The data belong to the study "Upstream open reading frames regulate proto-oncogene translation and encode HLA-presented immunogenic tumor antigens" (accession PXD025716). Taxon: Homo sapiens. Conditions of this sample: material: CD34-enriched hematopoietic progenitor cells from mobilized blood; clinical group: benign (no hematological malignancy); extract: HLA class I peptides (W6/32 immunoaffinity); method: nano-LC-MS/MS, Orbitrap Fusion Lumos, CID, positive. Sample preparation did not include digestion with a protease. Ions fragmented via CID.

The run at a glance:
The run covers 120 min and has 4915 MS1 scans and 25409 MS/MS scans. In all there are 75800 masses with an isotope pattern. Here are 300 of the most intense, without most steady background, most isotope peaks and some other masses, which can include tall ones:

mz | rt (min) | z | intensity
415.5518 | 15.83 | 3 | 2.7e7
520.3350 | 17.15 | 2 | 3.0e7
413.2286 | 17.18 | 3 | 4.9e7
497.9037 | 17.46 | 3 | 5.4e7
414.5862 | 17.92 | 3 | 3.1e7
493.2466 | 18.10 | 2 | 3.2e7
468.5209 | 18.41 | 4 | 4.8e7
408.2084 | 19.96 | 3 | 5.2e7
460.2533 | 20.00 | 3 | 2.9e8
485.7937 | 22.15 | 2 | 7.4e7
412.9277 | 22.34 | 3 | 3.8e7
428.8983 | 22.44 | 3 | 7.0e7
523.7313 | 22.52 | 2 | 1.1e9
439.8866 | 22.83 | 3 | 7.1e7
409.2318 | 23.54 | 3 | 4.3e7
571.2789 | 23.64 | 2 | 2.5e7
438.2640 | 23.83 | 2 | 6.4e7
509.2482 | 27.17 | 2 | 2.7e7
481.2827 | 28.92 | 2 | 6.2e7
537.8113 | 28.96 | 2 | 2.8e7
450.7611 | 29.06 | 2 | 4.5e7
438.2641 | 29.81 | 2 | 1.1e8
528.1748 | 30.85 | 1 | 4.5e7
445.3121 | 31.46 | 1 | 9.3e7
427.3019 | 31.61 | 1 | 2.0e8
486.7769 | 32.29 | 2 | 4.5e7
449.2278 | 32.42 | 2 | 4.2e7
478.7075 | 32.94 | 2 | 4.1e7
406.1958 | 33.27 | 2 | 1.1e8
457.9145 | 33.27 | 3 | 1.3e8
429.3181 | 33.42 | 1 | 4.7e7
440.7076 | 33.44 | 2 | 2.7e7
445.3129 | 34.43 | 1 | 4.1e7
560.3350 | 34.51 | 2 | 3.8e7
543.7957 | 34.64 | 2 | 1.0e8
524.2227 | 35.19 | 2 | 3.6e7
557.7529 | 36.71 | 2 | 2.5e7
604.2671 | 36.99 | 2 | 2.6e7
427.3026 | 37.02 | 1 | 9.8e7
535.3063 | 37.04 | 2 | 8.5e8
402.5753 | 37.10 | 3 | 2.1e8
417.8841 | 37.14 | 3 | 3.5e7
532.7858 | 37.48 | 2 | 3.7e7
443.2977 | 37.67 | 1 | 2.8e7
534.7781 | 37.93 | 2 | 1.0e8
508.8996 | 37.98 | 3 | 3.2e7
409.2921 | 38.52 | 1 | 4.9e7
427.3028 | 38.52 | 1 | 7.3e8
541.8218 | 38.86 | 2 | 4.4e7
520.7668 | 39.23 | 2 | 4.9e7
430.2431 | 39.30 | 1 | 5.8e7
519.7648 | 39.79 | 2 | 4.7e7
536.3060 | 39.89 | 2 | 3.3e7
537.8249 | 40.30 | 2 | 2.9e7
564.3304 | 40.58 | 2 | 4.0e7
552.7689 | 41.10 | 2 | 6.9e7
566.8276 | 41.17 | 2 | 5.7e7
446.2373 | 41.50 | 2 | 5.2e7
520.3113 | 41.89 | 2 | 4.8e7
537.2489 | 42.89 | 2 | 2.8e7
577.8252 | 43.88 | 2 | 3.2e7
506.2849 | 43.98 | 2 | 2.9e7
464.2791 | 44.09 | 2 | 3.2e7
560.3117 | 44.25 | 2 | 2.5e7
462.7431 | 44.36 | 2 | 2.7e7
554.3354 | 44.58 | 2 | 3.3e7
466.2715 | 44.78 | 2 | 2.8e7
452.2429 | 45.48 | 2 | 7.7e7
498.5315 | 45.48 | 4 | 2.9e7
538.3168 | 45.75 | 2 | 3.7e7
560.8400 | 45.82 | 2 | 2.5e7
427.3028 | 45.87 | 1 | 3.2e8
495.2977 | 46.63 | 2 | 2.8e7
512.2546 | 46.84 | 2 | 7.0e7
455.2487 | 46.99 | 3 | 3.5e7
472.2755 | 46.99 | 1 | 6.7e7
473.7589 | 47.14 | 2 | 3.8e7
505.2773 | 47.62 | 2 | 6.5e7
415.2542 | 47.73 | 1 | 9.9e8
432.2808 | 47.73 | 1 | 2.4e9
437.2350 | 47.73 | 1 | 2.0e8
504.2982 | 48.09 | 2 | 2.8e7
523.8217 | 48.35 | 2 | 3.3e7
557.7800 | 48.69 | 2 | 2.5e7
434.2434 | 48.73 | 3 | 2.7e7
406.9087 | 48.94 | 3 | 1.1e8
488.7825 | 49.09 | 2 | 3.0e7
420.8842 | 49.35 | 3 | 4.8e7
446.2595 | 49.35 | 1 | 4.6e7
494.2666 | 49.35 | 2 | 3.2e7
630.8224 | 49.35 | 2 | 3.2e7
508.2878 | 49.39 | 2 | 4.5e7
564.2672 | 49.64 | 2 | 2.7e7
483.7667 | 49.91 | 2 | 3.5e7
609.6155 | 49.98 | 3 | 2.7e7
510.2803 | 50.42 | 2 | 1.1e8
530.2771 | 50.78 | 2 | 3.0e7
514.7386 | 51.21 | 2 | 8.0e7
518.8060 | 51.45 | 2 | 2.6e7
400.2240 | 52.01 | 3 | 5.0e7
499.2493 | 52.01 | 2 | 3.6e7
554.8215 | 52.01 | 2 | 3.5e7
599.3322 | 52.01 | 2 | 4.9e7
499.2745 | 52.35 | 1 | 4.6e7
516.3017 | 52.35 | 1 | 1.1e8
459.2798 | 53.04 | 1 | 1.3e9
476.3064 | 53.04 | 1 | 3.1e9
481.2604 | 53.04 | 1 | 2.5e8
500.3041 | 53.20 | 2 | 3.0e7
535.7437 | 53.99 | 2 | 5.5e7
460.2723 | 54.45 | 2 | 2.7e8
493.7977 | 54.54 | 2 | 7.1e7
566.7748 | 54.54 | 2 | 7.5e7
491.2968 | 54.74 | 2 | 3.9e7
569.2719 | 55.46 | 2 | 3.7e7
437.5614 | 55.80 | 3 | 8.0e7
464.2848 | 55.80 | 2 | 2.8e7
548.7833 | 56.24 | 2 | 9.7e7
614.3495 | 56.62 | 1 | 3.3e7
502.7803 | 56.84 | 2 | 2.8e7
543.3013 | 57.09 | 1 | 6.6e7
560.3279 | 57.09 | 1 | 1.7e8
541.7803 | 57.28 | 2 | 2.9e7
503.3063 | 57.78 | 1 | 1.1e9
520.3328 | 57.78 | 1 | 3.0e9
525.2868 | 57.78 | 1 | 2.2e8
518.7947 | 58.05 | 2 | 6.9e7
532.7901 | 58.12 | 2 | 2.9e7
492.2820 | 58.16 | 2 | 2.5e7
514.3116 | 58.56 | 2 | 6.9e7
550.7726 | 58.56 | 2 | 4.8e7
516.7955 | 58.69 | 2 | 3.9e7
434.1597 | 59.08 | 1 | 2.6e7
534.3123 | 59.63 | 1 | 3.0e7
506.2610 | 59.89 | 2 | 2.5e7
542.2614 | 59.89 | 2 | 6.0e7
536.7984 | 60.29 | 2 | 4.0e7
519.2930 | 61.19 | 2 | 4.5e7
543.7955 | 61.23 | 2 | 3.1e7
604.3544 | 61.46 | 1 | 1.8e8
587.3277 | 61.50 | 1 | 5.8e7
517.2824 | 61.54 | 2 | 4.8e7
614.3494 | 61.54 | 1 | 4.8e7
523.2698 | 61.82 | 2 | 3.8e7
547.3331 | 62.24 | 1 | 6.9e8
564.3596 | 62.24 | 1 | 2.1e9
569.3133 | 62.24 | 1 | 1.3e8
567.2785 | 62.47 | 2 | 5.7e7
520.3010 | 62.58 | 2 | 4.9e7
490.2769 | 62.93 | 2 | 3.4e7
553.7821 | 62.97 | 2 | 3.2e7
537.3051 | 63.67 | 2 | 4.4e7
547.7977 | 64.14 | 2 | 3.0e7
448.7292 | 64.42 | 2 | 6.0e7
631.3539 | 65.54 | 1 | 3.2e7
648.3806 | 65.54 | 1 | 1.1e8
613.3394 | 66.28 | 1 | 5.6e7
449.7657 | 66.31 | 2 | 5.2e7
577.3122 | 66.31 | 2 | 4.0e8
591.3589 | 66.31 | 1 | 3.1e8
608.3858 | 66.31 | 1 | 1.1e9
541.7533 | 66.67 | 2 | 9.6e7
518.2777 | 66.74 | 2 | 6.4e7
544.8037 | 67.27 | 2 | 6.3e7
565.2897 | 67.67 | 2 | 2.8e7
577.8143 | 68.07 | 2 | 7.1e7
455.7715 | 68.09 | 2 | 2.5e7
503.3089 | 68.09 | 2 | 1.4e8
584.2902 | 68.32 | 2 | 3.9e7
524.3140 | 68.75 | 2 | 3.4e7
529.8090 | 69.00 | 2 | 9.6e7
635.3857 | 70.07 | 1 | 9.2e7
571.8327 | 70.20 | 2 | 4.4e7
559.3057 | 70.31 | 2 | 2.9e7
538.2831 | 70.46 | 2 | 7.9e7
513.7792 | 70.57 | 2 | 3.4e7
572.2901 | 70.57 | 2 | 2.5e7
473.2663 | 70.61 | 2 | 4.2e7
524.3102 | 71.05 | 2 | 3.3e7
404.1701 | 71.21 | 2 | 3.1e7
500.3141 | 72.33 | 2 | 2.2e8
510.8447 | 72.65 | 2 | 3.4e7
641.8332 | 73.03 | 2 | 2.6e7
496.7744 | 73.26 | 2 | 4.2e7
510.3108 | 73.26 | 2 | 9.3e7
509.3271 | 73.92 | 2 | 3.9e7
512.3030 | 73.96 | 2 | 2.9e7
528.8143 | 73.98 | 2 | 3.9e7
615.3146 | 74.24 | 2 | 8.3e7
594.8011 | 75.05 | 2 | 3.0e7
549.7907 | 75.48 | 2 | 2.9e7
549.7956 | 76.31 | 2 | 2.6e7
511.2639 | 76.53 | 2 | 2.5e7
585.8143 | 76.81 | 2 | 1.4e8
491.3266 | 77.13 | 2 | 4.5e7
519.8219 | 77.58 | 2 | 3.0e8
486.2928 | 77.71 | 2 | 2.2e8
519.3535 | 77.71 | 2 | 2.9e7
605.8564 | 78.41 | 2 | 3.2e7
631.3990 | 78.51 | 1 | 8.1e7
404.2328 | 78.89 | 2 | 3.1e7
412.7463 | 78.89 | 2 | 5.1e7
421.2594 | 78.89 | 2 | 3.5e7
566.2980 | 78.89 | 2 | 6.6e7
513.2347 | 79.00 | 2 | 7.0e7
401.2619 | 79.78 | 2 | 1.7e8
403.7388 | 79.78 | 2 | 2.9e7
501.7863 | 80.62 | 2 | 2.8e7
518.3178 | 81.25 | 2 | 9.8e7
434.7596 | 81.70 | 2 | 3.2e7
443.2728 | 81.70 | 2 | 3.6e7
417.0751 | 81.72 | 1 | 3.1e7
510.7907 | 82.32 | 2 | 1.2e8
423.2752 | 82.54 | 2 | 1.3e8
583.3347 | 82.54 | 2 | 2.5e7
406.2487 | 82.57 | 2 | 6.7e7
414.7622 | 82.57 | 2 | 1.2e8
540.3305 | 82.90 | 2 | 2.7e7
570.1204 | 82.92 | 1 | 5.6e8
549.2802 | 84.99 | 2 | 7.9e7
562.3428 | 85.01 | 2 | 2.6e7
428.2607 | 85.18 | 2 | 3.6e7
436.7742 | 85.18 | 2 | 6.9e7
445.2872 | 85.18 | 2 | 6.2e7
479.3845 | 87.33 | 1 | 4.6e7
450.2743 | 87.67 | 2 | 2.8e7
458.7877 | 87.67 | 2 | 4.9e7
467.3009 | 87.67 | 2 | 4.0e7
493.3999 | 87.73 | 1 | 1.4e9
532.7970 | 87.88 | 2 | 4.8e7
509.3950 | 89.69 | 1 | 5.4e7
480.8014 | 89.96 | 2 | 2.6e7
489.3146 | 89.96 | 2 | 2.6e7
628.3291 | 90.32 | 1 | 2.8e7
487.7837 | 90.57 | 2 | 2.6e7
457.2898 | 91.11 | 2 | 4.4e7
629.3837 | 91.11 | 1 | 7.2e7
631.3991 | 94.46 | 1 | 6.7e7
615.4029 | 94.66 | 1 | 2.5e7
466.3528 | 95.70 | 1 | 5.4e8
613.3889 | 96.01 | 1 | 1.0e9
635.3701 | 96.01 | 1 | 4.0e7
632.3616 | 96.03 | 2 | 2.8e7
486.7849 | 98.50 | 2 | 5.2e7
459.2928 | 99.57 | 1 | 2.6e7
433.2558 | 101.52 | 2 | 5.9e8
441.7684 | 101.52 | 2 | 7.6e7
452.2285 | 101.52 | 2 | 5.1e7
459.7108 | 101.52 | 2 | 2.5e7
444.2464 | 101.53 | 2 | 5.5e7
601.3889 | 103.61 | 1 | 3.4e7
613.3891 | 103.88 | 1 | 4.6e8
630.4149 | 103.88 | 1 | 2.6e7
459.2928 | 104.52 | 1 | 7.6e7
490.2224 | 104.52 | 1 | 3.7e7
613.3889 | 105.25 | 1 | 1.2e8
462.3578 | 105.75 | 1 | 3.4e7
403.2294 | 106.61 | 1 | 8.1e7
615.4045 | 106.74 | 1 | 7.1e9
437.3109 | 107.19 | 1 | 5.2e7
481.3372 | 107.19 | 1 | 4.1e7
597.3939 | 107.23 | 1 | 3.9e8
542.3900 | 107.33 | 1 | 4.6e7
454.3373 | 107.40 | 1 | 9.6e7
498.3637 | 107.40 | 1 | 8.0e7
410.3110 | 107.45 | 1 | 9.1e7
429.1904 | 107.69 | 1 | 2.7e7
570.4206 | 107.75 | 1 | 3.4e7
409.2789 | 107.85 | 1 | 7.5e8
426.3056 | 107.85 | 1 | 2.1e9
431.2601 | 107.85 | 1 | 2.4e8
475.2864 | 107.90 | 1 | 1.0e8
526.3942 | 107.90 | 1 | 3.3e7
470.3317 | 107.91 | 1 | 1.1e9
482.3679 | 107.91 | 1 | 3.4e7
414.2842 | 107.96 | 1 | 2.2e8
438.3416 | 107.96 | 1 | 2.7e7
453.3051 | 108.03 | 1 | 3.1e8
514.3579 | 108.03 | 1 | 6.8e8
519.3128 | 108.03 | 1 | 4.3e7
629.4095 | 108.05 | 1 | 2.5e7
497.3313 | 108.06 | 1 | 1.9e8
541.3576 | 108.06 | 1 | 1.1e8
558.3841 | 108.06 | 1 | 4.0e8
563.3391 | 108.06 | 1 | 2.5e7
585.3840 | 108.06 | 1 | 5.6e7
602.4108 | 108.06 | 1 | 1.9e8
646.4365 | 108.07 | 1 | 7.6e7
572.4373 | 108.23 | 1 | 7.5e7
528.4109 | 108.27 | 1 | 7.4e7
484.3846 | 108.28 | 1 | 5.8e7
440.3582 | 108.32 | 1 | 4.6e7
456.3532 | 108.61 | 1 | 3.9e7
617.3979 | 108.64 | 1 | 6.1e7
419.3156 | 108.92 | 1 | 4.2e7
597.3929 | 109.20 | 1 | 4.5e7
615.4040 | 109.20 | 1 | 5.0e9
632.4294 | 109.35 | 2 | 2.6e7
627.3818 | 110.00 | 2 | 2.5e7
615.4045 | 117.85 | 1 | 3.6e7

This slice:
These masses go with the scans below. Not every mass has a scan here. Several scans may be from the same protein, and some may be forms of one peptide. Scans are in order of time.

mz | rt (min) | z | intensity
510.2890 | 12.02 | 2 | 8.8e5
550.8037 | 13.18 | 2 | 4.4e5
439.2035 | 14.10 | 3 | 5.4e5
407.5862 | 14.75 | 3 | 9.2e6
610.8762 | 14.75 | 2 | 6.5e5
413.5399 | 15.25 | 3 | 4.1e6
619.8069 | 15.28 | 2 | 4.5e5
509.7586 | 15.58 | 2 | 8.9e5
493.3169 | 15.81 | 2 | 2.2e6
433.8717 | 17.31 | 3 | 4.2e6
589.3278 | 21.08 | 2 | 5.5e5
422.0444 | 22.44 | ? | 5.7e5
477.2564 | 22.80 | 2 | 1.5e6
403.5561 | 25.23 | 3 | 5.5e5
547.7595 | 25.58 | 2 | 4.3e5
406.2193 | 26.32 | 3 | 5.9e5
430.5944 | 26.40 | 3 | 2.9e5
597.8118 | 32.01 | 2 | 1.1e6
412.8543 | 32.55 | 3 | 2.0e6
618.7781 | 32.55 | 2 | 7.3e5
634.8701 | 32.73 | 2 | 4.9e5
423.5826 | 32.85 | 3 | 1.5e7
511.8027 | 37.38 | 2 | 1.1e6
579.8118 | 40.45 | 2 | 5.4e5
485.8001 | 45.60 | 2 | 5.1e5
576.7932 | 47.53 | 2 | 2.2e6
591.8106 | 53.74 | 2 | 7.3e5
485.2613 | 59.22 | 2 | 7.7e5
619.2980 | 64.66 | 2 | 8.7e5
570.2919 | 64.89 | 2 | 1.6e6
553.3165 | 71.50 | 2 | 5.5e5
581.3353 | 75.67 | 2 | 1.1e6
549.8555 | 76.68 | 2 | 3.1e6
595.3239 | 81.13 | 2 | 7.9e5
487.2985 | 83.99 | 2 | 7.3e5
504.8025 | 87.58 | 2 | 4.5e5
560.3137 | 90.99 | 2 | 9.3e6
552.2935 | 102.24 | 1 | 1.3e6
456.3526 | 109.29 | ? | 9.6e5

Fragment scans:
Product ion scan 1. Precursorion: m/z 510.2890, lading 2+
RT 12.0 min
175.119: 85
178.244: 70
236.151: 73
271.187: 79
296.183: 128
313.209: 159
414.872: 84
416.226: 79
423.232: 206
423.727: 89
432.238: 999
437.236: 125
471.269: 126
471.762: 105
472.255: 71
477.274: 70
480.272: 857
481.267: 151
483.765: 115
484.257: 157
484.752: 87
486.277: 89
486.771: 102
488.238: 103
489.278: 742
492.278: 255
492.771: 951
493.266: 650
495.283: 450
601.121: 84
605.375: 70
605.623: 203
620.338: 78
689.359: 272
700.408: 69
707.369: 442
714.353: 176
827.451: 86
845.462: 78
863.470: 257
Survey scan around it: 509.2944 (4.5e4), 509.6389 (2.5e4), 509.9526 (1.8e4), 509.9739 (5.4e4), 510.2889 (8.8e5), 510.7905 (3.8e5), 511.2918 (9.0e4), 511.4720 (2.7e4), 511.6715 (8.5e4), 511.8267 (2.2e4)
Leading candidate: RRSSASISR
Chance of being right: 0.99
Ions assigned: 432.238 is y8++, 707.369 is y7, 689.359 is y7-H2O, 863.470 is y8, 423.232 is b8++, 313.209 is b2, 296.183 is b2-NH3, 423.727 is y8-NH3++, 827.451 is b8-H2O, 175.119 is y1, 620.338 is y6, 845.462 is b8

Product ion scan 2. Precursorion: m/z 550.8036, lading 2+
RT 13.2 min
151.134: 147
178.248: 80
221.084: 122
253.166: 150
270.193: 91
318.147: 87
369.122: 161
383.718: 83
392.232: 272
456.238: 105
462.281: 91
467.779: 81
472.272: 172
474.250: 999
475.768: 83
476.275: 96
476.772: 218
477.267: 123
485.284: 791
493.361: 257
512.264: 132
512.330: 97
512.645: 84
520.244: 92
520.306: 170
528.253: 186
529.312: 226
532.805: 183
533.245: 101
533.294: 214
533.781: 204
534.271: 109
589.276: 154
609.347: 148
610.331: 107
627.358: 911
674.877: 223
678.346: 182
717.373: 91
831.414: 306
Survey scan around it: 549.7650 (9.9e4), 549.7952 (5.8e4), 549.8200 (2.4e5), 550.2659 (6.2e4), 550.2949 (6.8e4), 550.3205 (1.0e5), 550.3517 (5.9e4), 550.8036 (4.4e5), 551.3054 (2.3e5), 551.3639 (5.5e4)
Leading candidate: IRNKDRPAM
Chance of being right: 0.99
Ions assigned: 474.250 is y4, 627.358 is b5, 831.414 is y7, 392.232 is b6++, 589.276 is y5, 253.166 is b2-NH3, 609.347 is b5-H2O, 610.331 is b5-NH3, 456.238 is y4-H2O, 512.330 is b4, 476.275 is b8++, 717.373 is y6, 270.193 is b2, 318.147 is y3, 383.718 is b6-NH3++

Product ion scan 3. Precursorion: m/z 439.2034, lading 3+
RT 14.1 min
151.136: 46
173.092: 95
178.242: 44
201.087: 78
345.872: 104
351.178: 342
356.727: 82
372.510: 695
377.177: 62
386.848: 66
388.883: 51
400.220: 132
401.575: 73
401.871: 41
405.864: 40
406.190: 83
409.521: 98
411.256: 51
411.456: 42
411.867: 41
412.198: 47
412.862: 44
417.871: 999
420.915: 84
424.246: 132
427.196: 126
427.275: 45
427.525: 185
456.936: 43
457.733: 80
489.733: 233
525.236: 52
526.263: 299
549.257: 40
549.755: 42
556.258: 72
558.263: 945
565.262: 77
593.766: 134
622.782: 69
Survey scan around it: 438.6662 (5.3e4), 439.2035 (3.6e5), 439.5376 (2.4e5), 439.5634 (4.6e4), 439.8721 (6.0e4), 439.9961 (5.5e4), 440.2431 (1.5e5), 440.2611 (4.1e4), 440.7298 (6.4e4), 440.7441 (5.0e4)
Leading candidate: AEHDRM[Oxidation]ARQW
Chance of being right: 0.90
Ions assigned: 417.871 is p-CH4SO+++, 558.263 is y8++, 372.510 is y8+++, 526.263 is y8-CH4SO++, 489.733 is y7++, 173.092 is a2, 457.733 is y7-CH4SO++, 201.087 is b2, 556.258 is b9++, 622.782 is y9++, 549.755 is y8-NH3++, 549.257 is y8-H2O++

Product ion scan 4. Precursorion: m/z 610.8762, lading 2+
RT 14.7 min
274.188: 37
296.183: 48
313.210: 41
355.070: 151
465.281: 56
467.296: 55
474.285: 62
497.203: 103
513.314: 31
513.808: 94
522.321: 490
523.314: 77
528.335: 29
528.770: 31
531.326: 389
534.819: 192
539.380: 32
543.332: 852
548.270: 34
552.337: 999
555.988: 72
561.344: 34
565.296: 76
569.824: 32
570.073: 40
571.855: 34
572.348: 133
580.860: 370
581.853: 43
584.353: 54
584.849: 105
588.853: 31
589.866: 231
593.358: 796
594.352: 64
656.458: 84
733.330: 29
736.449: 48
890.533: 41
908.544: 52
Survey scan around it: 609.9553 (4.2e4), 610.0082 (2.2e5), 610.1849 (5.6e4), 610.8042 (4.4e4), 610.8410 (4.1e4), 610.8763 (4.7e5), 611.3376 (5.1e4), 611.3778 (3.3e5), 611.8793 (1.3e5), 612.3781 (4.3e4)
Leading candidate: RRHDLLRRV
Chance of being right: 0.99
Ions assigned: 552.337 is b8++, 543.332 is b8-H2O++, 656.458 is y5, 565.296 is b4, 474.285 is b7++, 465.281 is b7-H2O++, 908.544 is y7, 296.183 is b2-NH3, 890.533 is y7-H2O, 313.210 is b2, 274.188 is y2, 548.270 is b4-NH3, 539.380 is internal LLRR

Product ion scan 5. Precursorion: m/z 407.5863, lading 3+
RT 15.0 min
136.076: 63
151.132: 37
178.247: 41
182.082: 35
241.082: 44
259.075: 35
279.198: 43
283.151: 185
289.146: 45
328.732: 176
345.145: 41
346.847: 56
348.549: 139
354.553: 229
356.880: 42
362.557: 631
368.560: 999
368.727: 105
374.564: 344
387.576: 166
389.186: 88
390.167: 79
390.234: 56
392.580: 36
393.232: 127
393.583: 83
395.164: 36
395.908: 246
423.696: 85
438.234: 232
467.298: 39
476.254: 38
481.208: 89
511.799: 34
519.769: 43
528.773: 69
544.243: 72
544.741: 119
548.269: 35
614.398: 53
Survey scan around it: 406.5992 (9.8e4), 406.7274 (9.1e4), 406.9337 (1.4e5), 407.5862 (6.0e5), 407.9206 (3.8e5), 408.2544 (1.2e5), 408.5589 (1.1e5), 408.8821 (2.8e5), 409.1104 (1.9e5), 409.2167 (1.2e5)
Leading candidate: RRHDLLRRV
Chance of being right: 0.60
Ions assigned: 283.151 is b4++, 328.732 is y5++, 548.269 is b4-NH3

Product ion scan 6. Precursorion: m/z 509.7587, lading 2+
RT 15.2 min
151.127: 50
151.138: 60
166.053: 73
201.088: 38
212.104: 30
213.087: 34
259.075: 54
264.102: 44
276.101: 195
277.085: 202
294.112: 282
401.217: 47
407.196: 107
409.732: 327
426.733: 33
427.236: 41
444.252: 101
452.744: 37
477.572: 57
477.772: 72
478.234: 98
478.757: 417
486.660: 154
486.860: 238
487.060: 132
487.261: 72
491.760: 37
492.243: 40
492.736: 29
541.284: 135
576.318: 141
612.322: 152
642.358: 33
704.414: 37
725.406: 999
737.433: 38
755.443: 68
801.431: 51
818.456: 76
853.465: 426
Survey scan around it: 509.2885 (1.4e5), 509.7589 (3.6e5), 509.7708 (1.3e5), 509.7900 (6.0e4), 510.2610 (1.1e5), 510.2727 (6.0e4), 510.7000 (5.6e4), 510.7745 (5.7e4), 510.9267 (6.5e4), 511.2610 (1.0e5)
Leading candidate: ARANQAIQM[Oxidation]
Chance of being right: 0.99
Ions assigned: 725.406 is b7, 853.465 is b8, 294.112 is y2, 277.085 is y2-NH3, 276.101 is y2-H2O, 612.322 is b6, 541.284 is b5, 407.196 is y3, 478.234 is y4, 166.053 is y1, 427.236 is b8++

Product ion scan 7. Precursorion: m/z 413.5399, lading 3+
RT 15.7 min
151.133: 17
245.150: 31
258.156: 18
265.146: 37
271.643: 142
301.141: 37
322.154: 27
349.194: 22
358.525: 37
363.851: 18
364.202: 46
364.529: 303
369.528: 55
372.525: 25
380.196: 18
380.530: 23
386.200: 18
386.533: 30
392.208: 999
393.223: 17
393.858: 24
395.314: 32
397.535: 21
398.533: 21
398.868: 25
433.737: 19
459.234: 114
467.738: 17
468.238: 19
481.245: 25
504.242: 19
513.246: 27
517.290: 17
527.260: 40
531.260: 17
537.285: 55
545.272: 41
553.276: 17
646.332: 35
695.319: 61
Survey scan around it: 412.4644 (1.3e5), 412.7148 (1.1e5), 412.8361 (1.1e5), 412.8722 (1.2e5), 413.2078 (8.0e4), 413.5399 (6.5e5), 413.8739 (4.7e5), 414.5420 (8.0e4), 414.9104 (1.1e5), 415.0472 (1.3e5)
Leading candidate: GRFGVERDRM[Oxidation]
Chance of being right: 0.90
Ions assigned: 392.208 is p-CH4SO+++, 459.234 is b8++, 537.285 is b9++, 646.332 is b6, 513.246 is y8++, 322.154 is y2, 481.245 is y8-CH4SO++, 504.242 is y8-H2O++, 258.156 is y2-CH4SO, 517.290 is b5

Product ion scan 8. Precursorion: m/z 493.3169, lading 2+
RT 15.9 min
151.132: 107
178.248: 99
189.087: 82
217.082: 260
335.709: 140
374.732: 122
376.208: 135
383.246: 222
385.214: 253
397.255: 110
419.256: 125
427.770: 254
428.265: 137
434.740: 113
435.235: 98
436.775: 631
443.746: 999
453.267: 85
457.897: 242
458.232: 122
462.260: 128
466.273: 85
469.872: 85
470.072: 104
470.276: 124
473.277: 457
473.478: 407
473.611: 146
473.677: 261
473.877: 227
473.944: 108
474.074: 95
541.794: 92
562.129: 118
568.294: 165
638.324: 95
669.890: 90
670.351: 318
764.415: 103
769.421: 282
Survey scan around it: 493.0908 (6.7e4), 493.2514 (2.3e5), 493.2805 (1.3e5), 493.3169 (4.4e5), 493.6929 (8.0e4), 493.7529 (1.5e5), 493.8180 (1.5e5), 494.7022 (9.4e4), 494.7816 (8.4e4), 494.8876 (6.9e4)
Leading candidate: unidentified

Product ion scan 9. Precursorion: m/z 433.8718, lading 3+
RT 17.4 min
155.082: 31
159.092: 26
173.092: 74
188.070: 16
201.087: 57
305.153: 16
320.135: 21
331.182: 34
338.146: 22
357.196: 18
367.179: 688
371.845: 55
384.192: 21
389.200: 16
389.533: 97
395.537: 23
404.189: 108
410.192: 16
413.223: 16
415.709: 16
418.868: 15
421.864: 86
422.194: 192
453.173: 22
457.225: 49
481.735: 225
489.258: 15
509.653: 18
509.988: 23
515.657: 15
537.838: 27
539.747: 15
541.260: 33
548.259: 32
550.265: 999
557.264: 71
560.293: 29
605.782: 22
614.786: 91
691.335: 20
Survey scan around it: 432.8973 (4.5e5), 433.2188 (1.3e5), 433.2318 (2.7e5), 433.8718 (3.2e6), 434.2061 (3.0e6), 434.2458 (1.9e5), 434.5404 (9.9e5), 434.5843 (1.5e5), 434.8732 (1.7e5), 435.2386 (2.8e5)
Relative to scan 3, the neutral mass is about 15.99 Da lighter. Shared peaks include that scan's b2. Shifted by that mass, divided by the ion's charge: that scan's b9++ to 548.259, y7++ to 481.735, y8++ to 550.265, y8+++ to 367.179, y9++ to 614.786.
Leading candidate: AEHDRMARQW
Chance of being right: 0.99
Ions assigned: 550.265 is y8++, 367.179 is y8+++, 481.735 is y7++, 614.786 is y9++, 173.092 is a2, 201.087 is b2, 541.260 is y8-H2O++, 548.259 is b9++, 560.293 is y4, 159.092 is imm. W, 605.782 is y9-H2O++, 453.173 is b4, 338.146 is b3, 320.135 is b3-H2O, 691.335 is y5, 415.709 is y6-NH3++, 410.192 is y9+++, 539.747 is b9-NH3++, 489.258 is y3

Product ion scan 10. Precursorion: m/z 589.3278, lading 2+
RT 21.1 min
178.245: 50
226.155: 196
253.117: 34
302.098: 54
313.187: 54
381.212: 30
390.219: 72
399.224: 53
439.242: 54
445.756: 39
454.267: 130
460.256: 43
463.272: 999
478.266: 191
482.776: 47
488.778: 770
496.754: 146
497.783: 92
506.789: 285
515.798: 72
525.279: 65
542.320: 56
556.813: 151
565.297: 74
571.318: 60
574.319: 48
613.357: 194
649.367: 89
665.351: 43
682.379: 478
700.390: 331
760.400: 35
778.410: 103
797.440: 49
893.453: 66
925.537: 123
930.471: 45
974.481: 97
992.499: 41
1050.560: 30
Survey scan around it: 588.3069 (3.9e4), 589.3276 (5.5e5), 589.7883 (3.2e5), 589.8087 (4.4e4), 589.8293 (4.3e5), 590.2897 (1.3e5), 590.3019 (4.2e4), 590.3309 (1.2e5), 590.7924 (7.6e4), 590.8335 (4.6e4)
Leading candidate: KRWAASPKSF
Chance of being right: 0.99
Ions assigned: 463.272 is b8++, 682.379 is b6-H2O, 700.390 is b6, 506.789 is b9++, 226.155 is internal PK, 613.357 is b5, 478.266 is y4, 454.267 is b8-H2O++, 925.537 is b8, 497.783 is b9-H2O++, 565.297 is y5, 390.219 is b7-H2O++, 893.453 is y8, 525.279 is y9++, 542.320 is b4, 313.187 is internal SPK, 399.224 is b7++, 797.440 is b7, 460.256 is y4-H2O, 253.117 is y2, 381.212 is y3
Further peaks fit a co-eluting peptide: GEDVETSKKW [z=2] - 302.098 is b3, 649.367 is y5, 778.410 is y6, 974.481 is b9, 992.499 is y8

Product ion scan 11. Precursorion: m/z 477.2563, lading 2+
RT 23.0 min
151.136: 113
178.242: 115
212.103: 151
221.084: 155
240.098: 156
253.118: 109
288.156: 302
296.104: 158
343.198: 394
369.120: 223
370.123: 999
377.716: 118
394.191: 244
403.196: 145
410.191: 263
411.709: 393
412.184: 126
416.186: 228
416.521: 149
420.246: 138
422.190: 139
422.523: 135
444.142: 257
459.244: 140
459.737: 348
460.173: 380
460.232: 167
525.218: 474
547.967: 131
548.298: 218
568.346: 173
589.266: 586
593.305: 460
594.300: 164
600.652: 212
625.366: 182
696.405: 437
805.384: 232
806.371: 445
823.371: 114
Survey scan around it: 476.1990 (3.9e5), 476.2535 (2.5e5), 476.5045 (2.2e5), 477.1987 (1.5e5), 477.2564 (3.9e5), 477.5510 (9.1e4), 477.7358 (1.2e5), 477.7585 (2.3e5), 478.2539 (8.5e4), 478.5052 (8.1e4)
Leading candidate: QEAGPKPNL
Chance of being right: 0.99
Ions assigned: 593.305 is b6-H2O, 696.405 is y7, 343.198 is y3, 411.709 is b8++, 805.384 is b8-NH3, 625.366 is y6, 568.346 is y5, 240.098 is b2-H2O, 403.196 is b8-NH3++

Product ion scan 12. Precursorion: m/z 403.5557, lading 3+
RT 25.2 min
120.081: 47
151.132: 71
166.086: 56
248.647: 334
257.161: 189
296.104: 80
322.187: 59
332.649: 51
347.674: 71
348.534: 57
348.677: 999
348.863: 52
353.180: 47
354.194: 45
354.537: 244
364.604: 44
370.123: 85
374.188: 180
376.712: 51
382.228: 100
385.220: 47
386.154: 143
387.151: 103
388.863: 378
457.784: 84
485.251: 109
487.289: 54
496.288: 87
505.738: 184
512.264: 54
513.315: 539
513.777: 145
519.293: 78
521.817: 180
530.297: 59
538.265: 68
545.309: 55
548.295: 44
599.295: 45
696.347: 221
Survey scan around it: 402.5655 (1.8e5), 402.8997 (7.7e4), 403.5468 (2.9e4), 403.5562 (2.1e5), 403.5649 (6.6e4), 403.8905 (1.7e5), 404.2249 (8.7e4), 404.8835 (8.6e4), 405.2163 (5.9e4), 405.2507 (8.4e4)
Leading candidate: KRIDPNYRF
Chance of being right: 0.99
Ions assigned: 348.677 is y5++, 513.315 is b4, 248.647 is b4-NH3++, 696.347 is y5, 257.161 is b4++, 513.777 is b8-NH3++, 485.251 is y3, 496.288 is b4-NH3, 322.187 is y2, 166.086 is y1, 385.220 is internal RID, 120.081 is imm. F, 599.295 is y4, 354.194 is b6-NH3++

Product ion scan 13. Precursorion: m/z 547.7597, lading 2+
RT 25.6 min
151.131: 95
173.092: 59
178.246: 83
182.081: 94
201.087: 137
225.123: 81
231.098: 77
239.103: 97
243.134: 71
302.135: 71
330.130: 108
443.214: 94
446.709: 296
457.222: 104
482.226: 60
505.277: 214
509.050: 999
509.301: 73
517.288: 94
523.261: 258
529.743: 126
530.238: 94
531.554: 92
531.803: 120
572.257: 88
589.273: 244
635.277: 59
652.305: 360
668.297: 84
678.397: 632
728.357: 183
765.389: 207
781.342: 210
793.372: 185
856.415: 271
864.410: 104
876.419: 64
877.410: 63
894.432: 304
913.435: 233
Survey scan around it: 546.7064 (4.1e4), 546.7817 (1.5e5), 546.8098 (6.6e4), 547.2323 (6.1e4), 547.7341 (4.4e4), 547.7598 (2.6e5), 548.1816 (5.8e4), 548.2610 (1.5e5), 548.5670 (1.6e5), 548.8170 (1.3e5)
Leading candidate: AEELERQGY
Chance of being right: 0.99
Ions assigned: 652.305 is y5, 894.432 is y7, 856.415 is b7, 523.261 is y4, 913.435 is b8, 765.389 is y6, 728.357 is b6, 201.087 is b2, 330.130 is b3, 457.222 is b8++, 239.103 is y2, 182.081 is y1, 443.214 is b4, 572.257 is b5, 225.123 is internal EL-H2O, 302.135 is a3, 243.134 is internal EL, 876.419 is y7-H2O, 877.410 is y7-NH3, 635.277 is y5-NH3, 173.092 is a2

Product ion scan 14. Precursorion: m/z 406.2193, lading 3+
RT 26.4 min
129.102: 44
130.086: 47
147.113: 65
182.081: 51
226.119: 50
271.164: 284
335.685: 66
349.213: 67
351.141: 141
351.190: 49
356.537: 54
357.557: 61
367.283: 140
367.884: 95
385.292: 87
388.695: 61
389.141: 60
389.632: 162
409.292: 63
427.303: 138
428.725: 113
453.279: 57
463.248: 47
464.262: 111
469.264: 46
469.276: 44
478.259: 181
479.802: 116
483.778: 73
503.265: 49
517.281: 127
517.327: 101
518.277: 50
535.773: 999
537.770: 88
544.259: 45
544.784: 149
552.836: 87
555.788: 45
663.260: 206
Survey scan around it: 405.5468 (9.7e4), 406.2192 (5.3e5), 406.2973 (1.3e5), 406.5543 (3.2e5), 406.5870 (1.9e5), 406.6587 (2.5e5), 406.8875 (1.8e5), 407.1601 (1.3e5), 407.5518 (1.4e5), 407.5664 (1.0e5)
Leading candidate: RRLDEWVDK
Chance of being right: 0.99
Ions assigned: 535.773 is b8++, 271.164 is b4++, 478.259 is b7++, 428.725 is b6++, 335.685 is b5++, 147.113 is y1, 130.086 is y1-NH3, 129.102 is y1-H2O

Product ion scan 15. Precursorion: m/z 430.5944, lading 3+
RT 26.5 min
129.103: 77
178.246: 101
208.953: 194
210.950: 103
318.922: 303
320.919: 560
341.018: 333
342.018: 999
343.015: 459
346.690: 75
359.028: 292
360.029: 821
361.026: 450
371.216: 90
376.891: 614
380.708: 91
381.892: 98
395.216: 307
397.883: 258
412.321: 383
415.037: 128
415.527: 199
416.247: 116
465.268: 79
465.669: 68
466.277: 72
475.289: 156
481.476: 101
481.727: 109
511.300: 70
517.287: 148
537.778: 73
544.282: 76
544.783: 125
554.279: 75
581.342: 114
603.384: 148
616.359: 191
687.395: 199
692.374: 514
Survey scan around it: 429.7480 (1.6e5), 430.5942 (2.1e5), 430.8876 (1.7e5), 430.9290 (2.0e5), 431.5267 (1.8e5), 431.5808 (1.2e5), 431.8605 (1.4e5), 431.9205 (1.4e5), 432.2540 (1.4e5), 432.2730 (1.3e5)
Leading candidate: VRFNVAKSLQK
Chance of being right: 0.90
Ions assigned: 687.395 is b6, 616.359 is b5, 475.289 is y4, 517.287 is b4, 603.384 is y5, 129.103 is y1-H2O

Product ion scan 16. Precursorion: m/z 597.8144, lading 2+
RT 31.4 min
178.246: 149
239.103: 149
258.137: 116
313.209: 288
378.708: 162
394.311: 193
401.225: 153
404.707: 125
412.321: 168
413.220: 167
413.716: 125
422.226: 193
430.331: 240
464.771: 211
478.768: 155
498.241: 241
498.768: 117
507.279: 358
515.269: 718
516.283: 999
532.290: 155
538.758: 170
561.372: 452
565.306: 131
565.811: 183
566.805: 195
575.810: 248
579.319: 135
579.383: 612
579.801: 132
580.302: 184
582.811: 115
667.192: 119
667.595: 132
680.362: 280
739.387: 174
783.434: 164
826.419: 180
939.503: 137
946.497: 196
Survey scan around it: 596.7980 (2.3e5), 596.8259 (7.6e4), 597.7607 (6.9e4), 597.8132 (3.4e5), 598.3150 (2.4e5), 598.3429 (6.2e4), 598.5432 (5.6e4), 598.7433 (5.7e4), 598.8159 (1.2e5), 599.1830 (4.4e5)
Leading candidate: RRSDLQSLGY
Chance of being right: 0.99
Ions assigned: 515.269 is b4, 507.279 is b9++, 313.209 is b2, 680.362 is y6, 498.241 is b4-NH3, 422.226 is b7++, 826.419 is b7-NH3, 739.387 is b6-NH3, 413.220 is b7-H2O++, 378.708 is b6++, 478.768 is b8++, 239.103 is y2, 939.503 is b8-NH3, 413.716 is b7-NH3++, 498.768 is b9-NH3++

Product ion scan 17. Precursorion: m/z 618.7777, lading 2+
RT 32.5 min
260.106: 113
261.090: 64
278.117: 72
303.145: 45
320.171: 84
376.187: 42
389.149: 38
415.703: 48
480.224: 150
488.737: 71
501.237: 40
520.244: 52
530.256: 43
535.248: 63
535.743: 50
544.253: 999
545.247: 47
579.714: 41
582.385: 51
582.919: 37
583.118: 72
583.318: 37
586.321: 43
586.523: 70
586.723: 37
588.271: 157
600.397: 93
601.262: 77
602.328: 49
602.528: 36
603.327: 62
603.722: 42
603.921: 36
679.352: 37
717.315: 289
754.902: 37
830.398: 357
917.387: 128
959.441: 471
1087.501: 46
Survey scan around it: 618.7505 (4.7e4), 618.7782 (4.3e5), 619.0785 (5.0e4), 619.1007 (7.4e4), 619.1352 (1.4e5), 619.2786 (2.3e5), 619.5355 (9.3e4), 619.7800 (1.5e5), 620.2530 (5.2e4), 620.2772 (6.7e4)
Leading candidate: YRHMELEQM
Chance of being right: 0.99
Ions assigned: 544.253 is b8++, 959.441 is b7, 830.398 is b6, 717.315 is b5, 588.271 is b4, 480.224 is b7++, 917.387 is y7, 260.106 is y2-H2O, 320.171 is b2, 278.117 is y2, 261.090 is y2-NH3, 535.248 is b8-H2O++, 520.244 is y4, 535.743 is b8-NH3++, 415.703 is b6++, 1087.501 is b8, 303.145 is b2-NH3, 389.149 is y3-H2O

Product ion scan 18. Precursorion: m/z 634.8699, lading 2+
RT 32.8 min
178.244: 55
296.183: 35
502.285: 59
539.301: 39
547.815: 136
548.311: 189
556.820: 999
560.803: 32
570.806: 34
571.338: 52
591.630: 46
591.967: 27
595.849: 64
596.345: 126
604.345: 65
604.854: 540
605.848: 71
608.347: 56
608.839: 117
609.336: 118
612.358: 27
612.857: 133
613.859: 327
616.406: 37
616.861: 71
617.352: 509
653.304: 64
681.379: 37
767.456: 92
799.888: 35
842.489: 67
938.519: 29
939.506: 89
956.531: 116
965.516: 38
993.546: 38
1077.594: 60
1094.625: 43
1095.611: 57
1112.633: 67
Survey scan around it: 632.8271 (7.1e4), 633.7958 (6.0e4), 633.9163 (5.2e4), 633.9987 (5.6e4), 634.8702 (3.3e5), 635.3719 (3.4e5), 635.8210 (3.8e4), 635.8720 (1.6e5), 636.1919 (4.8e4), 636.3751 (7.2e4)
Leading candidate: RRNGTLPWLR
Chance of being right: 0.99
Ions assigned: 556.820 is y9++, 548.311 is y9-NH3++, 547.815 is b9++, 956.531 is y8, 767.456 is y6-H2O, 939.506 is y8-NH3, 1112.633 is y9, 842.489 is y7, 1077.594 is b9-NH3, 1095.611 is y9-NH3, 571.338 is y4, 1094.625 is b9, 539.301 is b9-NH3++, 681.379 is b6-NH3, 296.183 is b2-NH3, 938.519 is y8-H2O

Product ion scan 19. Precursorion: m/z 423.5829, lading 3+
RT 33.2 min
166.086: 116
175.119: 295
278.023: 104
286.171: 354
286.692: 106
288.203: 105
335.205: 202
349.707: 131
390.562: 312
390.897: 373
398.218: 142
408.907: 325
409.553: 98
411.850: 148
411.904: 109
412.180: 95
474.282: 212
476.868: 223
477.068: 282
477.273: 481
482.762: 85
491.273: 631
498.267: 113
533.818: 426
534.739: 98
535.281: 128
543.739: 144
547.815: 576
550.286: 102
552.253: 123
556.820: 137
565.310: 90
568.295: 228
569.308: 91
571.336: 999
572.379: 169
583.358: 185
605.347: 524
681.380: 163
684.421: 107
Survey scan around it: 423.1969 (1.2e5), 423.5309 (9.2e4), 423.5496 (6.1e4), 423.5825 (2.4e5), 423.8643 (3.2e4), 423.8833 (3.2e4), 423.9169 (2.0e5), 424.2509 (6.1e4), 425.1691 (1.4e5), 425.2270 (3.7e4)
Same neutral mass as scan 18, in a different charge state and at about the same time. The peaks in common include scan 18's b9++, y4 and y9++.
Leading candidate: RRNGTLPWLR
Chance of being right: 0.99
Ions assigned: 571.336 is y4, 491.273 is b8++, 547.815 is b9++, 286.171 is y4++, 175.119 is y1, 568.295 is b5-NH3, 474.282 is y3, 681.380 is b6-NH3, 556.820 is y9++, 349.707 is b6++, 684.421 is y5, 288.203 is y2, 482.762 is b8-NH3++

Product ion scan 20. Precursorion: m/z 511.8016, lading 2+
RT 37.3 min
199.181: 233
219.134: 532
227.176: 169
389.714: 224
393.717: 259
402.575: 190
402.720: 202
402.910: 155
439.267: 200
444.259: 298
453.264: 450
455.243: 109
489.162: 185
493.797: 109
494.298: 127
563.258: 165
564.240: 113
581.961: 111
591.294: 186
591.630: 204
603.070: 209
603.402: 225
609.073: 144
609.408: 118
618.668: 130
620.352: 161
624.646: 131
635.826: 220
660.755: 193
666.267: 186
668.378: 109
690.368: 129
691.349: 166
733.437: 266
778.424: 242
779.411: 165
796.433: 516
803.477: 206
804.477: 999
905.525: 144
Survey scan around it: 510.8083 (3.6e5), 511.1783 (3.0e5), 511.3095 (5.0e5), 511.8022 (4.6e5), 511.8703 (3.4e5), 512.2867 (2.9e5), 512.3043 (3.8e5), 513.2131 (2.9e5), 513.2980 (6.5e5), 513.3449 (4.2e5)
Leading candidate: ILQQHIATV
Chance of being right: 0.99
Ions assigned: 804.477 is b7, 219.134 is y2, 796.433 is y7, 453.264 is b8++, 444.259 is b8-H2O++, 733.437 is b6, 778.424 is y7-H2O, 199.181 is a2, 389.714 is y7-H2O++, 227.176 is b2, 779.411 is y7-NH3, 620.352 is b5, 905.525 is b8, 668.378 is y6

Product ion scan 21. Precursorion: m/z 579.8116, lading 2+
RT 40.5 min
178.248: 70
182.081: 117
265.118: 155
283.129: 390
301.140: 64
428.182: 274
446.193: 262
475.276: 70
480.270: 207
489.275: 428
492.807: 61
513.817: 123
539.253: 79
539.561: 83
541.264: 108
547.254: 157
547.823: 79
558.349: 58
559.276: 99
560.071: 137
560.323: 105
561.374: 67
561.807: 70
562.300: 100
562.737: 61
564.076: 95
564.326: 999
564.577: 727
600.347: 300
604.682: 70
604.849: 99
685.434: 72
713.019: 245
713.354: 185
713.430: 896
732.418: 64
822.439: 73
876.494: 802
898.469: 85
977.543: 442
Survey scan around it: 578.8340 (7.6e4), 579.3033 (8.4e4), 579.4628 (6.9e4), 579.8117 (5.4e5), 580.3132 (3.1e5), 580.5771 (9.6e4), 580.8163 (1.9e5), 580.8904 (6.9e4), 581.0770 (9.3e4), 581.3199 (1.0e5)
Leading candidate: IRTTQIYTY
Chance of being right: 0.99
Ions assigned: 713.430 is b6, 876.494 is b7, 977.543 is b8, 489.275 is b8++, 283.129 is y2, 600.347 is b5, 428.182 is y3-H2O, 446.193 is y3, 480.270 is b8-H2O++, 265.118 is y2-H2O, 182.081 is y1, 541.264 is y4-H2O, 559.276 is y4, 685.434 is a6

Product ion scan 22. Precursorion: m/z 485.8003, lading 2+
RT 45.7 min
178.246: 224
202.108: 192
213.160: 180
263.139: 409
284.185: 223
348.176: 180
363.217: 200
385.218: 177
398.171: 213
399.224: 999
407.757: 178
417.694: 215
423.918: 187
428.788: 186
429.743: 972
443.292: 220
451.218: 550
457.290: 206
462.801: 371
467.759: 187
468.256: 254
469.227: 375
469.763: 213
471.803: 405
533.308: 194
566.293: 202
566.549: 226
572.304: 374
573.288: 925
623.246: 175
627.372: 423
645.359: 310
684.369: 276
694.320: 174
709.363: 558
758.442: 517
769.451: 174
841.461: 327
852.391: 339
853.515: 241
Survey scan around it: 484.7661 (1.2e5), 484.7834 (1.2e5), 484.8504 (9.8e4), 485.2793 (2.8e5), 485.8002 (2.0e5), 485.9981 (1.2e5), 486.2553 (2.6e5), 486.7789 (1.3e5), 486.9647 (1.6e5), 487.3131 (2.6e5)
Leading candidate: VLINAVKDV
Chance of being right: 0.90
Ions assigned: 758.442 is y7, 645.359 is y6, 853.515 is b8, 213.160 is b2
Further peaks fit a co-eluting peptide: YAYPQASAV [z=2] - 398.171 is b3, 572.304 is y6, 694.320 is b6, 852.391 is b8

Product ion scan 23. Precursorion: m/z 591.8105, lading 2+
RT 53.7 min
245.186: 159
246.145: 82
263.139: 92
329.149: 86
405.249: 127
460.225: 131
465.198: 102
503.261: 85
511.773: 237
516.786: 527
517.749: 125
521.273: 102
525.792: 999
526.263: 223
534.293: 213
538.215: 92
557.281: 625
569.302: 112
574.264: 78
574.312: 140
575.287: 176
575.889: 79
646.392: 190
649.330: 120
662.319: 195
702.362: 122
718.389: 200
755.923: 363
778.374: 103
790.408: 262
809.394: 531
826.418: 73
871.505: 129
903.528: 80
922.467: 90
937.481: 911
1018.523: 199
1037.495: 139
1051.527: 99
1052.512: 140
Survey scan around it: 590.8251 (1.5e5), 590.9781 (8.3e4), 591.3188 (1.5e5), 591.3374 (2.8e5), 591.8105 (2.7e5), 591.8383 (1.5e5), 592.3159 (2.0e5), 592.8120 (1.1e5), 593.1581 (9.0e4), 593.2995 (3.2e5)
Leading candidate: KYLEQQFNL
Chance of being right: 0.99
Ions assigned: 937.481 is b7, 790.408 is b6, 526.263 is b8++, 534.293 is b4, 1037.495 is y8-NH3, 405.249 is b3, 517.749 is b8-NH3++, 649.330 is y5, 778.374 is y6, 521.273 is y4, 1051.527 is b8, 503.261 is y4-H2O, 246.145 is y2

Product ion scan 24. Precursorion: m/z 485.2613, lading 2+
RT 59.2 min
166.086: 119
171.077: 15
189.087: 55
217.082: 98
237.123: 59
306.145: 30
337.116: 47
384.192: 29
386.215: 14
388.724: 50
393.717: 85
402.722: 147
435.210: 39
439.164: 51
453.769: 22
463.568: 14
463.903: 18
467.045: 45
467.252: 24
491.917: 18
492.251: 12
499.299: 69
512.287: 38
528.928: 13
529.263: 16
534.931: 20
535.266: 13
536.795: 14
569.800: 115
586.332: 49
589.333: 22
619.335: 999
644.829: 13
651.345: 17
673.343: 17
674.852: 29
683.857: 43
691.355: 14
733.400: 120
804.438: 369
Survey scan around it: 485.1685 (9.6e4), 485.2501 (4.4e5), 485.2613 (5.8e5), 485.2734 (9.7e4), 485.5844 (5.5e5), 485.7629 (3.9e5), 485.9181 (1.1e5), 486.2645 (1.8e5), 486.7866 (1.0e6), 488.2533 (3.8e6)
Leading candidate: SRAALSFAF
Chance of being right: 0.99
Ions assigned: 804.438 is b8, 402.722 is b8++, 733.400 is b7, 166.086 is y1, 393.717 is b8-H2O++, 499.299 is b5, 237.123 is y2, 586.332 is b6, 306.145 is internal SFA, 384.192 is y3, 386.215 is b4

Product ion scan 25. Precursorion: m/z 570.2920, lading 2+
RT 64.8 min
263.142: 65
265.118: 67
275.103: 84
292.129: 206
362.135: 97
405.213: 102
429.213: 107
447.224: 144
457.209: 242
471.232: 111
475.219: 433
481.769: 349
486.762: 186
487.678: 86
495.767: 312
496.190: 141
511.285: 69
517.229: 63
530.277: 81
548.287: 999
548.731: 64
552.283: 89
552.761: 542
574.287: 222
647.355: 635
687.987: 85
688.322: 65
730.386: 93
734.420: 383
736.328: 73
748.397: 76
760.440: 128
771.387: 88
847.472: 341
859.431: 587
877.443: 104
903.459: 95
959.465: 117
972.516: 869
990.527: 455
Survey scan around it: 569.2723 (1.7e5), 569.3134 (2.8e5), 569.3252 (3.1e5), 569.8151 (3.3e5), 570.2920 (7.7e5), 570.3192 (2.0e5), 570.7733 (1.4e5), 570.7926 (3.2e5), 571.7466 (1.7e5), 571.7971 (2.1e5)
Leading candidate: EYSLVRELM
Chance of being right: 0.99
Ions assigned: 548.287 is y4, 972.516 is b8-H2O, 647.355 is y5, 859.431 is b7-H2O, 990.527 is b8, 475.219 is b4-H2O, 847.472 is y7, 495.767 is b8++, 574.287 is b5-H2O, 486.762 is b8-H2O++, 760.440 is y6, 877.443 is b7, 362.135 is b3-H2O, 730.386 is b6-H2O, 275.103 is b2-H2O, 530.277 is y4-H2O, 748.397 is b6, 265.118 is a2, 263.142 is y2

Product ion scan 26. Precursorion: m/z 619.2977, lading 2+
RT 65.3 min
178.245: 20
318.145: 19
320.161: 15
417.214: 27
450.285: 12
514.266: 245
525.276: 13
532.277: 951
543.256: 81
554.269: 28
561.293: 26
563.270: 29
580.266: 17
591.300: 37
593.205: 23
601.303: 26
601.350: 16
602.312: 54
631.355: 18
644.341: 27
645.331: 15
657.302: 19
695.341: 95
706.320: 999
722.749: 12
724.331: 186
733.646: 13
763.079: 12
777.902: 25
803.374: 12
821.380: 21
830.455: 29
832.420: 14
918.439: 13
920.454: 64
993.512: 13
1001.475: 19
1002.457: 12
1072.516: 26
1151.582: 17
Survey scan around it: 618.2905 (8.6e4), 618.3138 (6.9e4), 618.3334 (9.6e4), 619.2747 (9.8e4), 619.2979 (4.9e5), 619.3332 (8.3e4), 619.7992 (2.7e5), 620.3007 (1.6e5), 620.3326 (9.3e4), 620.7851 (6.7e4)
Leading candidate: GYPPQYPPTAF
Chance of being right: 0.99
Ions assigned: 706.320 is b6, 532.277 is y5, 514.266 is y5-H2O, 695.341 is y6, 543.256 is b5, 920.454 is y8, 417.214 is y4-H2O, 1072.516 is b10, 1001.475 is b9, 318.145 is b3, 320.161 is y3-H2O, 803.374 is b7

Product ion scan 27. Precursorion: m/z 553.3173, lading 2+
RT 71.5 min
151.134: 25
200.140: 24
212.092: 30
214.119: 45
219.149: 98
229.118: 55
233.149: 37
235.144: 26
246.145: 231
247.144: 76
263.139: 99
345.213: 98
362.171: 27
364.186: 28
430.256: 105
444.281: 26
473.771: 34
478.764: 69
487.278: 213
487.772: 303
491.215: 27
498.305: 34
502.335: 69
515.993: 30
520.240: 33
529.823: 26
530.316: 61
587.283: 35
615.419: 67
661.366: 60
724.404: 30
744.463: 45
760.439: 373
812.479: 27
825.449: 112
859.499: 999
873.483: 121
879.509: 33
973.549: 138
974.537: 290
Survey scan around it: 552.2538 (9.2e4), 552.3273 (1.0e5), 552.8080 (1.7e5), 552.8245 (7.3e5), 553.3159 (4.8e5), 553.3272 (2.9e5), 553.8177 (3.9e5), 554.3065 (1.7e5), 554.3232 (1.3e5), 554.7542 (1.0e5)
Leading candidate: FVDELRITL
Chance of being right: 0.99
Ions assigned: 859.499 is y7, 487.772 is b8++, 974.537 is b8, 873.483 is b7, 219.149 is a2, 247.144 is b2, 478.764 is b8-H2O++, 502.335 is y4, 615.419 is y5, 744.463 is y6, 233.149 is y2, 491.215 is b4, 362.171 is b3
Further peaks fit a co-eluting peptide: RLLDYVVNI [z=2] - 246.145 is y2, 345.213 is y3, 444.281 is y4, 498.305 is b4, 661.366 is b5, 760.439 is b6, 973.549 is b8

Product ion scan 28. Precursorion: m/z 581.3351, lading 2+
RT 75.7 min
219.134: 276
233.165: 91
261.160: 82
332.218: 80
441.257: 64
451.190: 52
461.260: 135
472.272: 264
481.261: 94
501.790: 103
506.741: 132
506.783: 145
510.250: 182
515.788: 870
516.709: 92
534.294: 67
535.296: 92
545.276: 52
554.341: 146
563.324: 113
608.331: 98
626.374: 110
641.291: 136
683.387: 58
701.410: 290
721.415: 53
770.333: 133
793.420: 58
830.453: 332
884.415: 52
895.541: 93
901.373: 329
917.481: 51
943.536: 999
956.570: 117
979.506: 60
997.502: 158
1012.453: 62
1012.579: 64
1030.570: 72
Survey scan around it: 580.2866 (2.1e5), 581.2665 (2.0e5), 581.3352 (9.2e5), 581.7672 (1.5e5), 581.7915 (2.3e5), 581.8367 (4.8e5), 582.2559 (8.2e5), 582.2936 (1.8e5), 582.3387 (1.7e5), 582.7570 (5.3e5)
Leading candidate: GRVQLFEISL
Chance of being right: 0.99
Ions assigned: 943.536 is b8, 515.788 is b9++, 830.453 is b7, 701.410 is b6, 219.134 is y2, 472.272 is b8++, 554.341 is b5, 506.783 is b9-H2O++, 461.260 is y4, 608.331 is y5, 233.165 is internal LF-CO, 261.160 is internal LF, 332.218 is y3, 1030.570 is b9, 441.257 is b4, 721.415 is y6

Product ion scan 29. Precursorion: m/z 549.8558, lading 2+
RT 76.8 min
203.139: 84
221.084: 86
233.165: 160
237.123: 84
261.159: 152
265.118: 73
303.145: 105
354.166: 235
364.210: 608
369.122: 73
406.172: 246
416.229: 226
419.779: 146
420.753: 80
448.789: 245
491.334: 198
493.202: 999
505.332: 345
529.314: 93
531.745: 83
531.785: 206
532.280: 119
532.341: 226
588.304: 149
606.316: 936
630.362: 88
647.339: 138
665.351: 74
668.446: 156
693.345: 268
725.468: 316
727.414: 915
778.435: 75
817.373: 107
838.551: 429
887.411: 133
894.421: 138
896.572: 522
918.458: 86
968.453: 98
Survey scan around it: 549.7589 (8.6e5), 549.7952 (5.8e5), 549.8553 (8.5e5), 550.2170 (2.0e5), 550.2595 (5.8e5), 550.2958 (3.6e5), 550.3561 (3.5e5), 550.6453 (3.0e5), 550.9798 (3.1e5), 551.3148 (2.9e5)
Leading candidate: FLLGPRLVLA
Chance of being right: 0.99
Ions assigned: 896.572 is b8, 838.551 is y8, 505.332 is b9++, 725.468 is y7, 448.789 is b8++, 233.165 is a2, 668.446 is y6, 261.159 is b2, 419.779 is y8++, 203.139 is y2
Further peaks fit a co-eluting peptide: TYLDLSSNW [z=2] - 265.118 is b2, 406.172 is y3, 493.202 is y4, 606.316 is b5, 693.345 is b6, 894.421 is b8

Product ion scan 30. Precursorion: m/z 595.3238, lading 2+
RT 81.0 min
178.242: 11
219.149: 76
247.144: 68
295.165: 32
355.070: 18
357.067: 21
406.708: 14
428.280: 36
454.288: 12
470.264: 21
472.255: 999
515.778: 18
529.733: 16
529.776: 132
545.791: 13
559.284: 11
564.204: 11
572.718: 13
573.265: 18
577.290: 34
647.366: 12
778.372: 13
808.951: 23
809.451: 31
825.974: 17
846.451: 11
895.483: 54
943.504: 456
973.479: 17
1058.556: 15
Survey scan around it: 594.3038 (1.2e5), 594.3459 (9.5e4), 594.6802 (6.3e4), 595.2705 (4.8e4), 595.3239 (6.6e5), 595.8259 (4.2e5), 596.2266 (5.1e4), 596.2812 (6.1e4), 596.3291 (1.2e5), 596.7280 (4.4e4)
Leading candidate: VFPFRTFYL
Chance of being right: 0.99
Ions assigned: 472.255 is y7++, 943.504 is y7, 529.776 is b8++, 219.149 is a2, 247.144 is b2, 895.483 is b7, 295.165 is y2, 545.791 is y8++, 647.366 is b5, 846.451 is y6

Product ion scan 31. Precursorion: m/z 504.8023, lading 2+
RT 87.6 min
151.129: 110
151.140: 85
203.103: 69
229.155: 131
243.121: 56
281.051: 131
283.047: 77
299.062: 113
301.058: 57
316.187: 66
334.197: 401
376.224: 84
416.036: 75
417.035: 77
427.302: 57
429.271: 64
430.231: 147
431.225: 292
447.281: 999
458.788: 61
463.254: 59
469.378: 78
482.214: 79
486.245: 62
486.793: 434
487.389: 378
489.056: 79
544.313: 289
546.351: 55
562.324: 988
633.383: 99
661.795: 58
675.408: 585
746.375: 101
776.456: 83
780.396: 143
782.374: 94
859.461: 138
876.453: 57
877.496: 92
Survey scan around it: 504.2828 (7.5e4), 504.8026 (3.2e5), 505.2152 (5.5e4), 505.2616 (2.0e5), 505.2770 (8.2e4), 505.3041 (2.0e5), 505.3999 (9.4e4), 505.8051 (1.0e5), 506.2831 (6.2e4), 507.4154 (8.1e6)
Leading candidate: YLVSVLTTL
Chance of being right: 0.99
Ions assigned: 447.281 is y4, 562.324 is b5, 675.408 is b6, 334.197 is y3, 544.313 is b5-H2O, 633.383 is y6, 877.496 is b8, 376.224 is b3, 776.456 is b7, 203.103 is internal TT, 316.187 is y3-H2O, 429.271 is y4-H2O, 463.254 is b4, 546.351 is y5

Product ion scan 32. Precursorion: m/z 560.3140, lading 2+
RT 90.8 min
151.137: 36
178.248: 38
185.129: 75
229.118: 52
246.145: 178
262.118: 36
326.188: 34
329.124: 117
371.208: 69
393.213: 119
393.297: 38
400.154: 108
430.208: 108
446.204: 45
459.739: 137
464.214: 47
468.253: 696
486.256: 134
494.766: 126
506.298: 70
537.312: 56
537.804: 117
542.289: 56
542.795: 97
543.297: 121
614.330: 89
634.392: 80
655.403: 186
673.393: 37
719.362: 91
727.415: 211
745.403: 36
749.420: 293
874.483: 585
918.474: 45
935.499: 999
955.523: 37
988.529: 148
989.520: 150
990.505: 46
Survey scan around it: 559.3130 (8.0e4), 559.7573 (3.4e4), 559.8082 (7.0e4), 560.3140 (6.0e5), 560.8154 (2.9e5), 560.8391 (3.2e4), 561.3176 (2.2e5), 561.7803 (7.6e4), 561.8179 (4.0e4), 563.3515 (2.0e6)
Leading candidate: ALWDKLFNL
Chance of being right: 0.99
Ions assigned: 935.499 is y7, 468.253 is y7++, 874.483 is b7, 749.420 is y6, 727.415 is b6, 246.145 is y2, 988.529 is b8, 459.739 is y7-NH3++, 486.256 is b8-NH3++, 494.766 is b8++, 543.297 is internal LWDK, 393.213 is y3, 430.208 is internal WDK, 614.330 is b5, 634.392 is y5, 185.129 is b2, 506.298 is y4, 371.208 is b3, 229.118 is y2-NH3, 918.474 is y7-NH3, 262.118 is internal FN

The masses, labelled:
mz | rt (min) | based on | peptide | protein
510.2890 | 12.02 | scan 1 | RRSSASISR | SH2D3C
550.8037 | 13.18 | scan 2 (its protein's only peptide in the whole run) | IRNKDRPAM | UPF3B (rests on one peptide)
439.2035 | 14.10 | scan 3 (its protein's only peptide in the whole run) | AEHDRM[Oxidation]ARQW | UBE2E1 (or a close relative) (rests on one peptide)
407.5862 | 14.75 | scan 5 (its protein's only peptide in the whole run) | RRHDLLRRV (uncertain) | FADD, if the peptide is right (rests on one peptide)
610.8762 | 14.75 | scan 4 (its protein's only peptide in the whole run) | RRHDLLRRV | FADD (rests on one peptide)
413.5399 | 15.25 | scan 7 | GRFGVERDRM[Oxidation] | HCLS1
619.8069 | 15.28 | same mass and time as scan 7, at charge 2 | GRFGVERDRM[Oxidation] | HCLS1
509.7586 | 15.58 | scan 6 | ARANQAIQM[Oxidation] | TLN1 (or a close relative)
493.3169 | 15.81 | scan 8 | no label | -
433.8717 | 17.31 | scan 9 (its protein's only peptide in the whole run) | AEHDRMARQW | UBE2E1 (or a close relative) (rests on one peptide)
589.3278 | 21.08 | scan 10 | KRWAASPKSF | TLN1 (or a close relative)
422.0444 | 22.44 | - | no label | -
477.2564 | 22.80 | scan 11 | QEAGPKPNL | SH2D3C
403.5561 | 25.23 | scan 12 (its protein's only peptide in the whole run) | KRIDPNYRF | DDHD2 (rests on one peptide)
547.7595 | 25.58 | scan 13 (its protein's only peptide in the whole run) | AEELERQGY | SUPT6H (rests on one peptide)
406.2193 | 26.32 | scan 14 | RRLDEWVDK | KAT8
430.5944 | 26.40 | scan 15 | VRFNVAKSLQK | PPP2R1A (or a close relative)
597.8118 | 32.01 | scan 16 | RRSDLQSLGY | VRK3
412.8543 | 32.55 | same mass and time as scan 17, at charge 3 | YRHMELEQM | SPI1
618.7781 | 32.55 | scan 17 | YRHMELEQM | SPI1
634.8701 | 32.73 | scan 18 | RRNGTLPWLR | MAT2A
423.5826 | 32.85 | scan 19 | RRNGTLPWLR | MAT2A
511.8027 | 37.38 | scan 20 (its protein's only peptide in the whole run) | ILQQHIATV | ASB3 (rests on one peptide)
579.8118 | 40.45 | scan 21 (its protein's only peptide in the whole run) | IRTTQIYTY | SEC63 (rests on one peptide)
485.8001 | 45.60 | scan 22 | VLINAVKDV | TLN1
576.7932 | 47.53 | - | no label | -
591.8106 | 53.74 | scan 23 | KYLEQQFNL | SLCO3A1
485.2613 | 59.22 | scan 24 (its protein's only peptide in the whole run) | SRAALSFAF | HERC2 (rests on one peptide)
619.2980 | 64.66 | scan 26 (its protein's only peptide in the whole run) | GYPPQYPPTAF | PLSCR1 (rests on one peptide)
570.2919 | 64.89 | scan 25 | EYSLVRELM | TLN1
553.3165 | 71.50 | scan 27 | FVDELRITL | SNX14
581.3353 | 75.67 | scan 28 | GRVQLFEISL | ARRDC1
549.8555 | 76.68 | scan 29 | FLLGPRLVLA | TMED10
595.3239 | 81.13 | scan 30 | VFPFRTFYL | DAPP1
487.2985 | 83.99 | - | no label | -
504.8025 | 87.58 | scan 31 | YLVSVLTTL | SLCO3A1
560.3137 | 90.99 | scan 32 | ALWDKLFNL | SYNE2
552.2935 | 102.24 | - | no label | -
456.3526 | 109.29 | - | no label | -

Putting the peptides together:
- Scans 1 and 11: 2 peptides of SH2 domain-containing protein 3C (SH2D3C, Q8N5H7). These scans cover residues 33-41 and 98-106 of its 860 residues.
- Scans 6, 10, 22 and 25: 4 peptides of Talin-1 (TLN1, Q9Y490). These scans cover residues 126-134, 357-366, 1468-1476 and 2079-2087 of its 2541 residues. 2 of the peptides could also come from a close relative.
- Scans 23 and 31: 2 peptides of Solute carrier organic anion transporter family member 3A1 (SLCO3A1, Q9UIG8). These scans cover residues 59-67 and 374-382 of its 710 residues.